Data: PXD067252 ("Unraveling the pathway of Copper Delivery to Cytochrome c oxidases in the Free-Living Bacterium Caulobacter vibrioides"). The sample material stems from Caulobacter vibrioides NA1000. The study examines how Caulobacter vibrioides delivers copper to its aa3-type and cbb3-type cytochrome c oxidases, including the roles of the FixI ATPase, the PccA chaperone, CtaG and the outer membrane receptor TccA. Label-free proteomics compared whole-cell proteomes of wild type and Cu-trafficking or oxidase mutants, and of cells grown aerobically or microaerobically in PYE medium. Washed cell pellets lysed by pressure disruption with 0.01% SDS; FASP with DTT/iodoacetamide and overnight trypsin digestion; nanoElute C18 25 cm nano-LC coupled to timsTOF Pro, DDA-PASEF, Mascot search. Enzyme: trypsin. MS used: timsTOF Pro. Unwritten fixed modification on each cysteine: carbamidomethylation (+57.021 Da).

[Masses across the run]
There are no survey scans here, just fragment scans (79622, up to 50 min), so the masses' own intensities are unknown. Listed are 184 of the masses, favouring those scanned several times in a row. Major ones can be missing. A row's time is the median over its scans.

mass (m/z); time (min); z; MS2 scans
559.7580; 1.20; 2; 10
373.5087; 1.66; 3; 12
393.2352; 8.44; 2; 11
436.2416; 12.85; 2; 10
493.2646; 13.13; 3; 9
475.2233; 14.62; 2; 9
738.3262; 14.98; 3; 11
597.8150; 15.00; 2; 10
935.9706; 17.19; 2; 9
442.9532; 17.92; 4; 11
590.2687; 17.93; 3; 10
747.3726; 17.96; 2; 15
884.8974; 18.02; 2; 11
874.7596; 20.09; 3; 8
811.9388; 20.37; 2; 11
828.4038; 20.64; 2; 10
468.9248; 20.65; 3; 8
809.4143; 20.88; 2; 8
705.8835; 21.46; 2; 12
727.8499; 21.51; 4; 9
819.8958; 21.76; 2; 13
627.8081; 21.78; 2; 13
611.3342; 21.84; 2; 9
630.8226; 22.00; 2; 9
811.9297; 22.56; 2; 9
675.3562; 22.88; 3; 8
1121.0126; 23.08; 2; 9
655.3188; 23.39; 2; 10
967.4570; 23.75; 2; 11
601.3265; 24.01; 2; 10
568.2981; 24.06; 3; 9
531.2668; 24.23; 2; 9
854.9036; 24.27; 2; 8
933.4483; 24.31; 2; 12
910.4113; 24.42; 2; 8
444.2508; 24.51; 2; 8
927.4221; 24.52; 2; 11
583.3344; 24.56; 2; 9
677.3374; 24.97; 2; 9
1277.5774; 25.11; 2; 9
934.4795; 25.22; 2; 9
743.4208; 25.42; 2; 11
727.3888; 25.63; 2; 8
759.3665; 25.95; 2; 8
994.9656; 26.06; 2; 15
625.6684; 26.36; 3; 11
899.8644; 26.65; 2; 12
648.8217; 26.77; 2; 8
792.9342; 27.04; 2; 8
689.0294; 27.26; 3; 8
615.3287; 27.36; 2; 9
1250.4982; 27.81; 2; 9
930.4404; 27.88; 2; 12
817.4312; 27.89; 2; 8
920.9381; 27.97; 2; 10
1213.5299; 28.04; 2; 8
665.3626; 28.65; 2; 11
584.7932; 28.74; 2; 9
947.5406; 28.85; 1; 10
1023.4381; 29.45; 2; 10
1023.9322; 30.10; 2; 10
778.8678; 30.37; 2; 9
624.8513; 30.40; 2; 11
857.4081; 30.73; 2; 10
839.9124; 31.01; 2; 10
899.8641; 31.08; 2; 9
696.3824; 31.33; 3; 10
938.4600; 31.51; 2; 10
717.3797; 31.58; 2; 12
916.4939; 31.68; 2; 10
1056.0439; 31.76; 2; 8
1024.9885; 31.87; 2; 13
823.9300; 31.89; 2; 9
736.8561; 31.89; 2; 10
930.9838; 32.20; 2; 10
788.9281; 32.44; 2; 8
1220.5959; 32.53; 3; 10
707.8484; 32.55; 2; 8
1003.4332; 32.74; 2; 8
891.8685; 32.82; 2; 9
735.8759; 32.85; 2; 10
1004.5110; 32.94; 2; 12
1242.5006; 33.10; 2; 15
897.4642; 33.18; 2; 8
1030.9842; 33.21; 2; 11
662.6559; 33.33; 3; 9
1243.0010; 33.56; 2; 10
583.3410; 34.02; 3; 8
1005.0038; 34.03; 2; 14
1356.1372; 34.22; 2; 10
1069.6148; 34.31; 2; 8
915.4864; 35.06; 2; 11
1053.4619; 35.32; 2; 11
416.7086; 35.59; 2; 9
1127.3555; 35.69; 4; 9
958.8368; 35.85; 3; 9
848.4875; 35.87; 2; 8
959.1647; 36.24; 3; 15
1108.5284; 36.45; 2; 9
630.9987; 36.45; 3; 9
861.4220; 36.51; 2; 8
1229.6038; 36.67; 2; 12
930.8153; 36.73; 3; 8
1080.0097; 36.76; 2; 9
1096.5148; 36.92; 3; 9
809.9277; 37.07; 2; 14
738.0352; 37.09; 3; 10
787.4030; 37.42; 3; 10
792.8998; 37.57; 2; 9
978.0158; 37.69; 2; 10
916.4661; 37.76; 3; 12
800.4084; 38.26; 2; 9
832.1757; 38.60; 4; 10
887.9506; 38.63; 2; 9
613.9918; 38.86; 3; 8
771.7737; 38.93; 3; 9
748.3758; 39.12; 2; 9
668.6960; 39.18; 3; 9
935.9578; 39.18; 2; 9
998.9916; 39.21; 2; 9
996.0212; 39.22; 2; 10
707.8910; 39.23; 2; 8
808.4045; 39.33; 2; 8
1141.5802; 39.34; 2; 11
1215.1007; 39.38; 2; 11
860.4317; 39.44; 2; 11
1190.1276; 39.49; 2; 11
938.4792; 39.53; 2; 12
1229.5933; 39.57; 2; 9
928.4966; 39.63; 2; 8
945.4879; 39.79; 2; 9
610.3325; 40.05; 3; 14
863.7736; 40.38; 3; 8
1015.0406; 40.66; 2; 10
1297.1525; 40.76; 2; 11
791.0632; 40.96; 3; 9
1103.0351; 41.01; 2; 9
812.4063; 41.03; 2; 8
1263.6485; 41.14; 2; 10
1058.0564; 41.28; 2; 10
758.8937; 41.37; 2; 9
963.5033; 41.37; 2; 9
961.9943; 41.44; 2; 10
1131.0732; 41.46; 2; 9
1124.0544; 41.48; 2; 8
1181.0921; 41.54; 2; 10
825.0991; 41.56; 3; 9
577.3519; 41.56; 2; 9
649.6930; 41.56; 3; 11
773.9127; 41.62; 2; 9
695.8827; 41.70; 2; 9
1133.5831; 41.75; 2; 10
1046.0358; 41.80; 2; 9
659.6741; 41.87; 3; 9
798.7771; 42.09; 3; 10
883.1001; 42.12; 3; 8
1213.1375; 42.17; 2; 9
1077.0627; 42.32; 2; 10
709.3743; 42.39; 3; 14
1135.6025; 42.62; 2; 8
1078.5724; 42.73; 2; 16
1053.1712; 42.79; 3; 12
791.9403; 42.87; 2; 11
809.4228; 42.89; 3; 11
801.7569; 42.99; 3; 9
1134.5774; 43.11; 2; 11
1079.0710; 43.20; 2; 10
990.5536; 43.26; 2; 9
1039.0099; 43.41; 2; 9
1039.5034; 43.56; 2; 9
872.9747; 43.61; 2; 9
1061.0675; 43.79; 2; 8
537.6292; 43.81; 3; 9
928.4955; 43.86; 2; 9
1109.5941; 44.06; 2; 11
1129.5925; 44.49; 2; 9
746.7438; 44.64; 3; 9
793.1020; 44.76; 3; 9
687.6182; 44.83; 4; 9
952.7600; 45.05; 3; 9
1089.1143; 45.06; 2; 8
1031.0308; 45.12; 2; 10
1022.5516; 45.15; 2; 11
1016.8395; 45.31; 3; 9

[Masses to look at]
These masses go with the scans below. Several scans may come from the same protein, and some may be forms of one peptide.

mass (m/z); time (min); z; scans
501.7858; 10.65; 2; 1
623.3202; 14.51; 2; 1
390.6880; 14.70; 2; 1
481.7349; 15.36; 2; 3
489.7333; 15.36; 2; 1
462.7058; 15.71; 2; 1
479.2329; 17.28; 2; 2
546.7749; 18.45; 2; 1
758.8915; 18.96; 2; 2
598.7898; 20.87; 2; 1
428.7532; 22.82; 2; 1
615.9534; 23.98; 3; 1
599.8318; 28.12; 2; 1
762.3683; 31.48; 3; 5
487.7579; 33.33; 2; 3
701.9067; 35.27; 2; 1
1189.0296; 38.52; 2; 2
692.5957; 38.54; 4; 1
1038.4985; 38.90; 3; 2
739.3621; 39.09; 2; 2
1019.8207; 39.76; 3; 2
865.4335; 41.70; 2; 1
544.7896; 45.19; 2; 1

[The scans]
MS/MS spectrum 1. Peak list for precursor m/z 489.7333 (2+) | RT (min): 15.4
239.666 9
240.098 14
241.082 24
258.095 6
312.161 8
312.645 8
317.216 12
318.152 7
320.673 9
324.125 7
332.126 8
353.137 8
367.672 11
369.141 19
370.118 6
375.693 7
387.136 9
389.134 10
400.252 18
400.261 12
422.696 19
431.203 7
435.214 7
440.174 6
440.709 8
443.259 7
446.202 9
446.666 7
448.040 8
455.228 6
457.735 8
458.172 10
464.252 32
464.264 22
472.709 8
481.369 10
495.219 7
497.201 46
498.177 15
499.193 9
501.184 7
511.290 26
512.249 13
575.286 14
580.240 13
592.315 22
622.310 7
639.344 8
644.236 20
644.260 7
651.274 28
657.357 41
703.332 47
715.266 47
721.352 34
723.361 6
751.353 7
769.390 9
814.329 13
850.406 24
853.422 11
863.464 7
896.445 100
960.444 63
Suggested sequence: QEEQM[+15.9949]AVK, probability 0.99
Peak assignments: b2-H2O = 240.098, b2-NH3 = 241.082, y3 = 317.216, b3-H2O = 369.141, b3-NH3 = 370.118, y4-CH4SO = 400.252, internal-QM[+15.9949]AV = 446.202, y4 = 464.252, b4-H2O = 497.201, b4-NH3 = 498.177, y5-NH3 = 575.286, y5 = 592.315, b5-H2O = 644.236, y6-CH4SO = 657.357, y6-H2O = 703.332, b6-H2O = 715.266, y6 = 721.352, b7-H2O = 814.329, y7 = 850.406

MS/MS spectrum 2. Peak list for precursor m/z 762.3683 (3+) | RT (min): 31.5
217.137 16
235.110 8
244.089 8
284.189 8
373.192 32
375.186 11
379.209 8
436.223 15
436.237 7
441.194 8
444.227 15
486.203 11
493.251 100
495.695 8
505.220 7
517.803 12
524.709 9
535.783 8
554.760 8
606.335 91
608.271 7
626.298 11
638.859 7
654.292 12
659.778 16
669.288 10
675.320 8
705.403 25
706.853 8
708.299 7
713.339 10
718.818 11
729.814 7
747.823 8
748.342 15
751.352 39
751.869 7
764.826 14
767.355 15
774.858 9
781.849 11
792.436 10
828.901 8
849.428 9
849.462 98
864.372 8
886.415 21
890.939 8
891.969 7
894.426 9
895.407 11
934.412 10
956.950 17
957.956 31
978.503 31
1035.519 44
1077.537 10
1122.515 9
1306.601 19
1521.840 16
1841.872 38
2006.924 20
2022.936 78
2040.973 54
Suggested sequence: MLQAANHQGGNQGEGSVLGGFGR, probability 0.99
Peak assignments: a2 = 217.137, b3 = 373.192, y3 = 379.209, y4 = 436.237, b4 = 444.227, y5 = 493.251, y6 = 606.335, b13²⁺ = 654.292, y7 = 705.403, b14²⁺ = 718.818, b7-H2O = 748.342, y16-H2O²⁺ = 751.352, b16-H2O²⁺ = 781.849, y8 = 792.436, y17²⁺ = 828.901, y9 = 849.462, b8 = 894.426, b9-NH3 = 934.412, y20²⁺ = 956.950, y10 = 978.503, y11 = 1035.519, y22²⁺ = 1077.537, b11 = 1122.515, y19 = 1841.872, y21-H2O = 2022.936, y21 = 2040.973

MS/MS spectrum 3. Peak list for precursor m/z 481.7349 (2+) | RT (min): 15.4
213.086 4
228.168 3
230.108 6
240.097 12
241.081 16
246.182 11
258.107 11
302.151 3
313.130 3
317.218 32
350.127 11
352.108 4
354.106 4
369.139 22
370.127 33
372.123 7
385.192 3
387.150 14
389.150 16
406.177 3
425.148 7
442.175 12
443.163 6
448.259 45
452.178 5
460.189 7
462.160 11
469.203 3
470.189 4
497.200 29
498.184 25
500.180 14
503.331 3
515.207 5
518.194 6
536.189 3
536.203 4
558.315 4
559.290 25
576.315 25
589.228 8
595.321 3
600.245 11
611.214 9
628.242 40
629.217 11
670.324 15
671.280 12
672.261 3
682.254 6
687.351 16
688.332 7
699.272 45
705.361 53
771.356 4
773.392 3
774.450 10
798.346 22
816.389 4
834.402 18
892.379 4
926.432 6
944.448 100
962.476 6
Compared with scan 1, this peptide measures about 16.00 Da lighter. Shared peaks include scan 1's y3. Shifted by that mass: scan 1's y4 to 448.259, y5 to 576.315, y6 to 705.361, y7 to 834.402.
Suggested sequence: QEEQMAVK, probability 0.99
Peak assignments: y2-H2O = 228.168, b2-H2O = 240.097, b2-NH3 = 241.081, y2 = 246.182, b2 = 258.107, internal-MAV = 302.151, y3 = 317.218, b3-H2O = 369.139, b3-NH3 = 370.127, b3 = 387.150, internal-EQM = 389.150, y4 = 448.259, b4-H2O = 497.200, b4-NH3 = 498.184, b4 = 515.207, internal-EEQM = 518.194, y5-NH3 = 559.290, y5 = 576.315, b5-H2O = 628.242, b5-NH3 = 629.217, y6-H2O = 687.351, y6-NH3 = 688.332, b6-H2O = 699.272, y6 = 705.361, b7-H2O = 798.346, y7-H2O = 816.389, y7 = 834.402

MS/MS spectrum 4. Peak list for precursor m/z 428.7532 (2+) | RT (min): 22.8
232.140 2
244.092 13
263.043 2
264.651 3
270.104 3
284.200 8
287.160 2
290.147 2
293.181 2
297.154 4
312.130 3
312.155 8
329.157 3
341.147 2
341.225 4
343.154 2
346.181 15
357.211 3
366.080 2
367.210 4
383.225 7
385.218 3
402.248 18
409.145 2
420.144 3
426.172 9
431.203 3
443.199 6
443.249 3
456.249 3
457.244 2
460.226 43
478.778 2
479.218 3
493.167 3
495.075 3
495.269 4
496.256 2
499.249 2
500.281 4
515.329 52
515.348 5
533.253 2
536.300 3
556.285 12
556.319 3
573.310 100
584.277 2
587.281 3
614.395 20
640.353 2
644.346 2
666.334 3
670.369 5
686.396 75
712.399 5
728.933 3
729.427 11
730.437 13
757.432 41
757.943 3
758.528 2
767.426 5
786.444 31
Suggested sequence: VAILNNGR, probability 0.99
Peak assignments: y2 = 232.140, b3 = 284.200, y5²⁺ = 287.160, y3-NH3 = 329.157, y3 = 346.181, y4-NH3 = 443.199, y4 = 460.226, y5-NH3 = 556.285, y5 = 573.310, y6 = 686.396, y7 = 757.432
Likely also present: AGDVIQVR [z=2] - b3 = 244.092, y3 = 402.248, b5 = 456.249, y4 = 515.329, y5 = 614.395, y6 = 729.427, y7 = 786.444

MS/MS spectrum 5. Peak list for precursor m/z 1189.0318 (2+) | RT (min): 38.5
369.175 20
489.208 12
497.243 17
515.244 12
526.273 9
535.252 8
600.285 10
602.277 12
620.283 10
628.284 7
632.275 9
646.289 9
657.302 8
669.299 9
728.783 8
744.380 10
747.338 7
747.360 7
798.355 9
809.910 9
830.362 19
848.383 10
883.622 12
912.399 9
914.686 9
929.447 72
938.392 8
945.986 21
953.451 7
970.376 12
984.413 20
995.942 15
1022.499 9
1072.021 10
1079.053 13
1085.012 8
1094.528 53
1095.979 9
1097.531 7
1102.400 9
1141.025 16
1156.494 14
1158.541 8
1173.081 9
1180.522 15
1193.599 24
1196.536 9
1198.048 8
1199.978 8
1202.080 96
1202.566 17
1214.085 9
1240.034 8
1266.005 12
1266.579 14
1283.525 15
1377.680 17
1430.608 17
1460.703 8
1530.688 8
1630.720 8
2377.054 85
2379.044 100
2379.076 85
Suggested sequence: DATVQMTTVFGDGAADQGGGFM[+15.9949]GK, probability 0.90
Peak assignments: b4-H2O = 369.175, b5-H2O = 497.243, b5 = 515.244, b6-H2O = 628.284, b6 = 646.289, y7 = 669.299, b7 = 747.338, b8-H2O = 830.362, b8 = 848.383, y9 = 912.399, b9-H2O = 929.447, y20²⁺ = 995.942, b10 = 1094.528, y22²⁺ = 1095.979, prec-NH3²⁺ = 1180.522, b12 = 1266.579, y14 = 1283.525, y15 = 1430.608, y17 = 1630.720, prec = 2377.054

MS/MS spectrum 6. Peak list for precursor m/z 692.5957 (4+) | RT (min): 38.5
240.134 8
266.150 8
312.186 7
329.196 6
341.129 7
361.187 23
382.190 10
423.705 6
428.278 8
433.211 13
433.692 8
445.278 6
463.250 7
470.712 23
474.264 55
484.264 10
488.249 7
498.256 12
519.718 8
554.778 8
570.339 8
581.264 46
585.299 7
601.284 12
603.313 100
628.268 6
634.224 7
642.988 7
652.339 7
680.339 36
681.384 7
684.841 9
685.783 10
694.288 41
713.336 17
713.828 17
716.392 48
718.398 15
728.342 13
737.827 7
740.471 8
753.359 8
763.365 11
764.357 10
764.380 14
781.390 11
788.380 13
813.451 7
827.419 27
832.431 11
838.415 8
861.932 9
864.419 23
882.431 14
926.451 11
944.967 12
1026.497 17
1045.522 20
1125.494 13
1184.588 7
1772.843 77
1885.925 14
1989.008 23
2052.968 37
Suggested sequence: VHDATGVTTIFVTHDQEEALELADR, probability 0.99
Peak assignments: y3 = 361.187, b8-H2O²⁺ = 382.190, y4 = 474.264, b10²⁺ = 498.256, b6 = 581.264, y5-H2O = 585.299, y5 = 603.313, b7 = 680.339, y12²⁺ = 713.336, y6 = 716.392, b8-H2O = 763.365, b8 = 781.390, b16²⁺ = 861.932, b9-H2O = 864.419, b9 = 882.431, b17²⁺ = 926.451, b19²⁺ = 1026.497, y9 = 1045.522, y15 = 1772.843, y16 = 1885.925

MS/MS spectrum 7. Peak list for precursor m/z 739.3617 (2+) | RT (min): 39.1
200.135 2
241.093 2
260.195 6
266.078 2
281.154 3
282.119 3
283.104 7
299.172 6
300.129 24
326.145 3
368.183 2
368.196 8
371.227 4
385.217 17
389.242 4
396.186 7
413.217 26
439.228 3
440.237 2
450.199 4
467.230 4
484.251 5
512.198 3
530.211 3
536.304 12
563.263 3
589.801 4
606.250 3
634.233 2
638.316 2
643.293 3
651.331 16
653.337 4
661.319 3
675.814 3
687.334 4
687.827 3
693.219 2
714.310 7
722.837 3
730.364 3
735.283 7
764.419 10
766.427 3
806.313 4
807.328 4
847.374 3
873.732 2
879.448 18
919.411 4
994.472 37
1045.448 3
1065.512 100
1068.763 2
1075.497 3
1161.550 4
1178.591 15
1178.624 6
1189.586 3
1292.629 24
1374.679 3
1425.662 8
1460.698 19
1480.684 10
Suggested sequence: NANIADDIDFEIK, probability 0.99
Peak assignments: y2 = 260.195, b3-H2O = 282.119, b3-NH3 = 283.104, internal-ANI = 299.172, b3 = 300.129, y3-H2O = 371.227, a4 = 385.217, y3 = 389.242, b4-NH3 = 396.186, b4 = 413.217, b5-NH3 = 467.230, b5 = 484.251, y4 = 536.304, y10²⁺ = 589.801, y11-NH3²⁺ = 638.316, y5 = 651.331, b7 = 714.310, prec-H2O²⁺ = 730.364, y6 = 764.419, y7 = 879.448, y8 = 994.472, y9 = 1065.512, y10-NH3 = 1161.550, y10 = 1178.591, y11 = 1292.629

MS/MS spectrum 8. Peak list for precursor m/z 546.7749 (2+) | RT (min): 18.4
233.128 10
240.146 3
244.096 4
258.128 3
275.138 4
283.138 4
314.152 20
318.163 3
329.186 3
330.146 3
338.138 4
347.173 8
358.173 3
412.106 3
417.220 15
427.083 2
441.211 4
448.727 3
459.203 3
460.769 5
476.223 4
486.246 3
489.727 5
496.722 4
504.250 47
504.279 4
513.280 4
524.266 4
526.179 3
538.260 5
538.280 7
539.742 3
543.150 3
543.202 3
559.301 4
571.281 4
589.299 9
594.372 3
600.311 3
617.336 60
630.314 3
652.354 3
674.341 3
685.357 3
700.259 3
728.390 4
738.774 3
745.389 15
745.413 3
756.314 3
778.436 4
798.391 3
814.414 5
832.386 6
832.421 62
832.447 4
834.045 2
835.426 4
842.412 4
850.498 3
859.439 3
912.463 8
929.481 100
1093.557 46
Suggested sequence: YPSQLSGGQR, probability 0.99
Peak assignments: a2 = 233.128, b3-H2O = 330.146, y4 = 417.220, b4 = 476.223, y5-H2O = 486.246, y5 = 504.250, prec-NH3²⁺ = 538.260, b5-H2O = 571.281, b5 = 589.299, y6-NH3 = 600.311, y6 = 617.336, y7 = 745.389, y8-H2O = 814.414, y8 = 832.421, y9-NH3 = 912.463, y9 = 929.481

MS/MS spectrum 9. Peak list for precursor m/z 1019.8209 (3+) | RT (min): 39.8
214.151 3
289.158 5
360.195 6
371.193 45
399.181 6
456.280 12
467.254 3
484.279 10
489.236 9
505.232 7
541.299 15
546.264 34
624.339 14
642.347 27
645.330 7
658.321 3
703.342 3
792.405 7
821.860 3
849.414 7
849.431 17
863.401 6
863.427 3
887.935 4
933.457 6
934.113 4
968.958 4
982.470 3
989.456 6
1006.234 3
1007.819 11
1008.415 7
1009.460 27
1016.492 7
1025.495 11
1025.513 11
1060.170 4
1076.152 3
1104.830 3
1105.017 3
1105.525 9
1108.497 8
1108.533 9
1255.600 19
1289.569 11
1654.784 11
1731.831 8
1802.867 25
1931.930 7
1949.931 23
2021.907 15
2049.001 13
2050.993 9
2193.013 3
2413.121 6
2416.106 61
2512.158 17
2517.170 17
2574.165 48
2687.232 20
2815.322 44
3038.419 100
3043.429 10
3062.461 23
Suggested sequence: IEQIGTPDQVHDAPETAFVCGFVGEANR, probability 0.99
Peak assignments: y2 = 289.158, y3 = 360.195, b3 = 371.193, a4 = 456.280, b4-NH3 = 467.254, b4 = 484.279, y4 = 489.236, y9²⁺ = 505.232, b5 = 541.299, y5 = 546.264, b6-H2O = 624.339, b6 = 642.347, y6 = 645.330, b12-H2O²⁺ = 658.321, y7 = 792.405, y8 = 849.414, b9 = 982.470, y9 = 1009.460, b19-NH3²⁺ = 1016.492, b20²⁺ = 1105.017, y10 = 1108.533, y11 = 1255.600, b16 = 1731.831, b17 = 1802.867, b18-H2O = 1931.930, b18 = 1949.931, b19 = 2049.001, b22 = 2413.121, y22 = 2416.106, b23 = 2512.158, y23 = 2517.170, y24 = 2574.165, y25 = 2687.232, y26 = 2815.322

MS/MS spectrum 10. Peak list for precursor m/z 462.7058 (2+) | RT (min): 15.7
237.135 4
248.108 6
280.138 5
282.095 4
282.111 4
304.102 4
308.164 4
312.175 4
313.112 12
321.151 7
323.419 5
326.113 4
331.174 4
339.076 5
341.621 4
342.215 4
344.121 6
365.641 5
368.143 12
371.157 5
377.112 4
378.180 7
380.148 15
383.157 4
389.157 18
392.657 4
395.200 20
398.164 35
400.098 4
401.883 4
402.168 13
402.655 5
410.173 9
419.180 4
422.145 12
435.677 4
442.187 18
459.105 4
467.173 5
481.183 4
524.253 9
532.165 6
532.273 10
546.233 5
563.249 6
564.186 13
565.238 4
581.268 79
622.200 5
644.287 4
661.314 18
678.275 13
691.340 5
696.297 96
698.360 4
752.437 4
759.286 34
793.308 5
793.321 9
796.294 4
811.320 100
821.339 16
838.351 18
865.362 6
Suggested sequence: LDDGEGYR, probability 0.99
Peak assignments: y2-NH3 = 321.151, y3-NH3 = 378.180, b4-H2O = 383.157, y3 = 395.200, y4 = 524.253, y5-H2O = 563.249, y5 = 581.268, y6-H2O = 678.275, y6 = 696.297, y7-H2O = 793.308, y7 = 811.320

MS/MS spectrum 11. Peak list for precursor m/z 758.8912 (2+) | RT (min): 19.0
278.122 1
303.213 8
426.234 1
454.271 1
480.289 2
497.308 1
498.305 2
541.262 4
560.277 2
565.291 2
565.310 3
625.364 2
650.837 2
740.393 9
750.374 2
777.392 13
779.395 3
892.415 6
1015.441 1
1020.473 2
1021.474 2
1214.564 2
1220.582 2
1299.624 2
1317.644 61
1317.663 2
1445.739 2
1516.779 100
Suggested sequence: AKPTVQDPDFDKR, probability 0.99
Peak assignments: y2 = 303.213, internal-PTVQ = 426.234, b5-NH3 = 480.289, b5 = 497.308, b10-H2O²⁺ = 541.262, y9²⁺ = 560.277, y4 = 565.310, b6 = 625.364, b7 = 740.393, prec-NH3²⁺ = 750.374, y6 = 777.392, y7 = 892.415, y8 = 1020.473, y8 13C = 1021.474, b11 = 1214.564, y10 = 1220.582, y11-H2O = 1299.624, y11 = 1317.644, y12 = 1445.739, prec = 1516.779

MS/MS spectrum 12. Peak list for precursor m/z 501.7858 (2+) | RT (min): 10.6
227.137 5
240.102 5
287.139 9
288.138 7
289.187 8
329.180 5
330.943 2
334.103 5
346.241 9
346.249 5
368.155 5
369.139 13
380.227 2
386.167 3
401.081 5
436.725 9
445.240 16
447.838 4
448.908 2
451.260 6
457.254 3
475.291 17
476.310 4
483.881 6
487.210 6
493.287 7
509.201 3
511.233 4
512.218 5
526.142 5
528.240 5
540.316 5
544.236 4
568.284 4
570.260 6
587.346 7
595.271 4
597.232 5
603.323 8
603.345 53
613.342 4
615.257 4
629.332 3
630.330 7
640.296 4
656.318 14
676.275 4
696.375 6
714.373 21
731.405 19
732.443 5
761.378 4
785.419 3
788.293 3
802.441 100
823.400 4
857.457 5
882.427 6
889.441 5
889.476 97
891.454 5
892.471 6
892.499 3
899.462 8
Suggested sequence: ISAQQEAKK, probability 0.99
Peak assignments: internal-EAK = 329.180, y3 = 346.241, internal-QQE-H2O = 368.155, internal-QQE = 386.167, y8-NH3²⁺ = 436.725, y8²⁺ = 445.240, y4 = 475.291, y5 = 603.345, b6-NH3 = 640.296, y6-NH3 = 714.373, y6 = 731.405, y7-NH3 = 785.419, y7 = 802.441, y8 = 889.476

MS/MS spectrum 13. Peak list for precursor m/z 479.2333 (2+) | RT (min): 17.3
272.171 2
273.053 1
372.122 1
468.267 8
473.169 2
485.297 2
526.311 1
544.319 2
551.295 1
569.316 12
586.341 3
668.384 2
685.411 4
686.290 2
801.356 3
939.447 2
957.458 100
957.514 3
Suggested sequence: no peptide assigned

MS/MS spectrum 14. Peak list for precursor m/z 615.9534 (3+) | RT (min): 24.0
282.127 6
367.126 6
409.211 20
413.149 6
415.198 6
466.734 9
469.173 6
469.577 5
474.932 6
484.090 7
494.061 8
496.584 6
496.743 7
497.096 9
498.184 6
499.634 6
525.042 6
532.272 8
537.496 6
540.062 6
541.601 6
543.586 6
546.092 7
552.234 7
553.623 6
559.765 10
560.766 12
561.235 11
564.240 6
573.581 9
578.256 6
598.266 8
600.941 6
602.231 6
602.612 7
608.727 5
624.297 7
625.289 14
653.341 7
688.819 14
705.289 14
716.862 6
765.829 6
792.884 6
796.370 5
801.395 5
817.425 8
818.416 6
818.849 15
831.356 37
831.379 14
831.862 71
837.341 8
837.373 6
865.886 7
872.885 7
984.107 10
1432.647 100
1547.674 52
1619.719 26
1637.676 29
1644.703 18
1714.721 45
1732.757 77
Suggested sequence: LANDGQEWDEREVER, probability 0.99
Peak assignments: y6²⁺ = 409.211, y7²⁺ = 466.734, y4 = 532.272, y8²⁺ = 559.765, y14³⁺ = 578.256, y9²⁺ = 624.297, y12-NH3²⁺ = 765.829, y6 = 817.425, y13²⁺ = 831.356, y13²⁺ 13C = 831.862, y11 = 1432.647, y12 = 1547.674, y13-NH3 = 1644.703, y14-H2O = 1714.721, y14 = 1732.757

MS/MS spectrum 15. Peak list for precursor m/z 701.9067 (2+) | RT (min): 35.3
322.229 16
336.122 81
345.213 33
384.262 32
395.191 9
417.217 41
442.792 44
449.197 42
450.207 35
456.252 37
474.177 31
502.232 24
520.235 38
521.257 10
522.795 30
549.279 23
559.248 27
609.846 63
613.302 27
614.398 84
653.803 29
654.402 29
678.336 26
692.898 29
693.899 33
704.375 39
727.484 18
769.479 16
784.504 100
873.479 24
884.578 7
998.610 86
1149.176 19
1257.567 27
Suggested sequence: ALGYDVGLLRPTK, probability 0.99
Peak assignments: y3 = 345.213, b5-H2O = 502.232, b5 = 520.235, y11²⁺ = 609.846, y5 = 614.398, prec-H2O²⁺ = 692.898, y6 = 727.484, y7 = 784.504

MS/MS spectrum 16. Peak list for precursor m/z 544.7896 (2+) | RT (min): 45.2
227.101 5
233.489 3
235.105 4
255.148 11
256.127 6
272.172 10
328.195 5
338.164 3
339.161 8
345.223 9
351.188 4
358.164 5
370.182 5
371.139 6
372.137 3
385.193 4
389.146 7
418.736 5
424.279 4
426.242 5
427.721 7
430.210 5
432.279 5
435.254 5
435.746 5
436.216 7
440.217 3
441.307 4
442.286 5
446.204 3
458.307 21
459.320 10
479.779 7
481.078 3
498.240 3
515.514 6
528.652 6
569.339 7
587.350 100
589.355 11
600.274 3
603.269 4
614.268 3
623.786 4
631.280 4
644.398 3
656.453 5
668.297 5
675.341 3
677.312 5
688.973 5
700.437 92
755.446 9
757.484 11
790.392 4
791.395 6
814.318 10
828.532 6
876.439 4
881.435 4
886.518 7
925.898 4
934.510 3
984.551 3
Suggested sequence: DSWLEILGR, probability 0.99
Peak assignments: y3-NH3 = 328.195, y3 = 345.223, b3-H2O = 371.139, b3 = 389.146, y7-NH3²⁺ = 435.254, y4 = 458.307, y5-H2O = 569.339, y5 = 587.350, b5 = 631.280, y6 = 700.437, y7 = 886.518

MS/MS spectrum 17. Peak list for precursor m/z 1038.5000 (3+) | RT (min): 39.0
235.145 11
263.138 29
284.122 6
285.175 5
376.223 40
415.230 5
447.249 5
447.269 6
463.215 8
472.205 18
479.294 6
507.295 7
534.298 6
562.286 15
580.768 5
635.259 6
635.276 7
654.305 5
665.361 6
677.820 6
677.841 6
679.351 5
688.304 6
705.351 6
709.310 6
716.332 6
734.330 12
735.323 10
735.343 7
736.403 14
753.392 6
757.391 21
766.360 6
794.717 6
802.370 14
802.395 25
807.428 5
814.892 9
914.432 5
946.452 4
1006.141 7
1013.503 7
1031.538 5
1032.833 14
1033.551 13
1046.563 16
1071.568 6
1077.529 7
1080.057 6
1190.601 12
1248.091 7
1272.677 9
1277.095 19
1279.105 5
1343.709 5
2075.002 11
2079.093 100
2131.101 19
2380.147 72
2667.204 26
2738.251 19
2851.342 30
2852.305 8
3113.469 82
Suggested sequence: not identified

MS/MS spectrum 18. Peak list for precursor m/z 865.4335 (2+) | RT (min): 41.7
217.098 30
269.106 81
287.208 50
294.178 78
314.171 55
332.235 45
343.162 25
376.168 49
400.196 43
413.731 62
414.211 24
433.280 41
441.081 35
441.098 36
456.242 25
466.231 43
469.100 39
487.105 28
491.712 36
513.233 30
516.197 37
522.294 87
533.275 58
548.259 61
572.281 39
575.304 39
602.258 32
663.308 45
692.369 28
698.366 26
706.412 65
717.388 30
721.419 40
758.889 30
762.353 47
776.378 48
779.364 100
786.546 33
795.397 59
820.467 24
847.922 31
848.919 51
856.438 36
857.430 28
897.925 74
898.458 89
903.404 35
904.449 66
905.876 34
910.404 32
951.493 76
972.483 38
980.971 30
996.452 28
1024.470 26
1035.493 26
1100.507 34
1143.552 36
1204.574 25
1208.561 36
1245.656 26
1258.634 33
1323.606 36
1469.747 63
Suggested sequence: AAAEALDHMNALDLFK, probability 0.98
Peak assignments: y2 = 294.178, internal-EAL = 314.171, b4 = 343.162, y4 = 522.294, b11²⁺ = 548.259, y6 = 706.412, y13²⁺ = 758.889, b8 = 779.364, y7 = 820.467, prec-H2O²⁺ = 856.438, b9 = 910.404, y8 = 951.493, b10 = 1024.470, b12 = 1208.561, b13 = 1323.606

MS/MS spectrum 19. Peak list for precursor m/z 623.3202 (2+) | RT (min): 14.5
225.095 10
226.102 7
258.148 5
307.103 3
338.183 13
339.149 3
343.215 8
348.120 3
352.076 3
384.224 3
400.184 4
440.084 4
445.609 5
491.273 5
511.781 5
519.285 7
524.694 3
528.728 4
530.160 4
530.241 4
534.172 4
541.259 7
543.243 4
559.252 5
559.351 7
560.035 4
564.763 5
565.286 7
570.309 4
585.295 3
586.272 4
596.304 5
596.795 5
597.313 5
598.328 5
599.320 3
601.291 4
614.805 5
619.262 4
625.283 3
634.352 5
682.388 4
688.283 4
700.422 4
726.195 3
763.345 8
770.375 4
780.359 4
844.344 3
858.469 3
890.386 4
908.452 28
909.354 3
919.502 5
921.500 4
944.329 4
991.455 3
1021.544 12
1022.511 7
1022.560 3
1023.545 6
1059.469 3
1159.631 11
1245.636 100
Suggested sequence: SHLKNTGFADR, probability 0.90
Peak assignments: b2 = 225.095, b3 = 338.183, prec-NH3²⁺ = 614.805, y7-NH3 = 763.345, y7 = 780.359, y8 = 908.452, y9 = 1021.544

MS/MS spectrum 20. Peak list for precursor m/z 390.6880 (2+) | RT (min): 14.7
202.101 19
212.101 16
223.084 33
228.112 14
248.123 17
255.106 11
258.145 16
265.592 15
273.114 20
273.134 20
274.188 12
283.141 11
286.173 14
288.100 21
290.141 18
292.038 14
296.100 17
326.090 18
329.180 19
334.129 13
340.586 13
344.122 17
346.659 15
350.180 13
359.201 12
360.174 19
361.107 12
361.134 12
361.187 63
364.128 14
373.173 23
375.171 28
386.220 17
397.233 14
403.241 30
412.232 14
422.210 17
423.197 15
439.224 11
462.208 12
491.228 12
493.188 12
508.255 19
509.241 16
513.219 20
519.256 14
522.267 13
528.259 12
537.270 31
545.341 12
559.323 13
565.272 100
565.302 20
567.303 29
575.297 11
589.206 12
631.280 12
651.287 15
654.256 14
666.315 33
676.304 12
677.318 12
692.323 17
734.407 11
Suggested sequence: NTGFADR, probability 0.99
Peak assignments: b3-H2O = 255.106, y5²⁺ = 283.141, y2 = 290.141, y3 = 361.187, b5 = 491.228, y4 = 508.255, y5 = 565.272, y6 = 666.315

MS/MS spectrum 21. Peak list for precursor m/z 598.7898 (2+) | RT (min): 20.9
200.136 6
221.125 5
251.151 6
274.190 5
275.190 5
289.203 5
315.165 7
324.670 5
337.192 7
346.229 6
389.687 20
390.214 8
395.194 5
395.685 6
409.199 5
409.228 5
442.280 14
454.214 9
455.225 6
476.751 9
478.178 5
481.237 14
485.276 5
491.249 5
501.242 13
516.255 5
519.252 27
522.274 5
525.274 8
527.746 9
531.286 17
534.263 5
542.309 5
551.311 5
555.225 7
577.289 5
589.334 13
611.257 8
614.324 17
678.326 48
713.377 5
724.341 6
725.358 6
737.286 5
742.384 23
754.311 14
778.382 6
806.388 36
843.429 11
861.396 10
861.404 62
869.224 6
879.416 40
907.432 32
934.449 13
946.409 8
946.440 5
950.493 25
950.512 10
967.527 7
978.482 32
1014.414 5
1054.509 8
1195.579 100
Suggested sequence: AAFTQM[+15.9949]GEAVR, probability 0.99
Peak assignments: y2 = 274.190, y8²⁺ = 454.214, b5-H2O = 501.242, b5 = 519.252, y9²⁺ = 527.746, y5 = 531.286, y6-CH4SO = 614.324, y6 = 678.326, y7-CH4SO = 742.384, y7 = 806.388, y8-CH4SO = 843.429, y8 = 907.432, y9 = 1054.509

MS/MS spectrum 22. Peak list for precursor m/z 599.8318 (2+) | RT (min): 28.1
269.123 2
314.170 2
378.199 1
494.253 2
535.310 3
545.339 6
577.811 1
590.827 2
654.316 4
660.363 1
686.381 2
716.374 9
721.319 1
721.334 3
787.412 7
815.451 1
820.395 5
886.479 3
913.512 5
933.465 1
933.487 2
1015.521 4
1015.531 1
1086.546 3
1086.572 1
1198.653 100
Suggested sequence: ERPGVDLSGLR, probability 0.90
Peak assignments: b2-NH3 = 269.123, y10²⁺ = 535.310, y5 = 545.339, prec-H2O²⁺ = 590.827, b6 = 654.316, y6 = 660.363, y9 = 913.512, prec = 1198.653

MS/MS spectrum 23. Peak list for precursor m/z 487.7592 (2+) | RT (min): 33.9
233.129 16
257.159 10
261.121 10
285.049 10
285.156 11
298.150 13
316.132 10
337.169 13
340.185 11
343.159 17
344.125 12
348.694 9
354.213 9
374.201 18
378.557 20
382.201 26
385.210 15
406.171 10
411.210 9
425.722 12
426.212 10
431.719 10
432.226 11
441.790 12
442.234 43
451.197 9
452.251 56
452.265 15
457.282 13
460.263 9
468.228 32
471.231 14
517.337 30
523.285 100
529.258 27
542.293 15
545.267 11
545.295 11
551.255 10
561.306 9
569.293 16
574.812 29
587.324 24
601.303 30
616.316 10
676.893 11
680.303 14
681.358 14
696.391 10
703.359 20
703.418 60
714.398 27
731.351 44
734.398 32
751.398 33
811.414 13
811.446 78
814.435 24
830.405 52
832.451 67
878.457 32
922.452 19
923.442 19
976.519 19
Suggested sequence: YPIGNWKP, probability 0.98
Peak assignments: a2 = 233.129, b2 = 261.121, b3 = 374.201, b5 = 545.267, y5 = 601.303, y6 = 714.398, b6 = 731.351, y7 = 811.446

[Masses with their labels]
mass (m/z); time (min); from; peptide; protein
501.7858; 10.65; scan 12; ISAQQEAKK; Uncharacterized protein (A0A0H3C6P2)
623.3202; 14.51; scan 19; SHLKNTGFADR; Uncharacterized protein (A0A0H3C6P2)
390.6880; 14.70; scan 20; NTGFADR; Uncharacterized protein (A0A0H3C6P2)
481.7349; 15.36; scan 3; QEEQMAVK; Uncharacterized protein (A0A0H3C6P2)
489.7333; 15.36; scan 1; QEEQM[+15.9949]AVK; Uncharacterized protein (A0A0H3C6P2)
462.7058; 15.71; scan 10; LDDGEGYR; LptC-related lipopolysaccharide assembly protein (A0A0H3CE40)
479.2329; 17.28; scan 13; no label; -
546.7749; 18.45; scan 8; YPSQLSGGQR; cysA
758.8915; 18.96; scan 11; AKPTVQDPDFDKR; Uncharacterized protein (A0A0H3C6P2)
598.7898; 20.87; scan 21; AAFTQM[+15.9949]GEAVR; Polyketide cyclase-dehydrase/lipid transport protein (A0A0H3C5J0)
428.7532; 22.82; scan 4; VAILNNGR; cysA
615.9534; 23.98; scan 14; LANDGQEWDEREVER; Type I restriction-modification system restriction subunit (A0A0H3C5A5)
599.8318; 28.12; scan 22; ERPGVDLSGLR; Type I restriction-modification system restriction subunit (A0A0H3C5A5)
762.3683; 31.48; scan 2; MLQAANHQGGNQGEGSVLGGFGR; AIM24 family protein (A0A0H3C5S8)
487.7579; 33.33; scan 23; YPIGNWKP; Uncharacterized protein (A0A0H3C5W4)
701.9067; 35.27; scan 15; ALGYDVGLLRPTK; Outer membrane lipoprotein Blc (A0A0H3CCL7)
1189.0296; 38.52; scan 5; DATVQMTTVFGDGAADQGGGFM[+15.9949]GK; AIM24 family protein (A0A0H3C5S8)
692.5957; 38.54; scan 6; VHDATGVTTIFVTHDQEEALELADR; cysA
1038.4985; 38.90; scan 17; no label; -
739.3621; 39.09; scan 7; NANIADDIDFEIK; AIM24 family protein (A0A0H3C5S8)
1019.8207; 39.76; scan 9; IEQIGTPDQVHDAPETAFVCGFVGEANR; cysA
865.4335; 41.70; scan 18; AAAEALDHMNALDLFK; Type I restriction-modification system restriction subunit (A0A0H3C5A5)
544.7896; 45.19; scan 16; DSWLEILGR; Type I restriction-modification system restriction subunit (A0A0H3C5A5)

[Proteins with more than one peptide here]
- Scans 1, 3, 11, 12, 19 and 20: 5 peptides of Uncharacterized protein (CCNA_00375, A0A0H3C6P2). These scans cover residues 2-21, 29-41 and 71-78 of its 129 residues.
- Scans 2, 5 and 7: 3 peptides of AIM24 family protein (CCNA_01172, A0A0H3C5S8). These scans cover residues 16-28, 56-79 and 253-275 of its 280 residues.
- Scans 4, 6, 8 and 9: 4 peptides of Sulfate/thiosulfate import ATP-binding protein CysA (cysA, Q9A7X1). These scans cover residues 133-142 and 182-242 of its 339 residues.
- Scans 14, 16, 18 and 22: 4 peptides of Type I restriction-modification system restriction subunit (CCNA_00659, A0A0H3C5A5). These scans cover residues 251-259, 530-544, 809-824 and 867-877 of its 964 residues.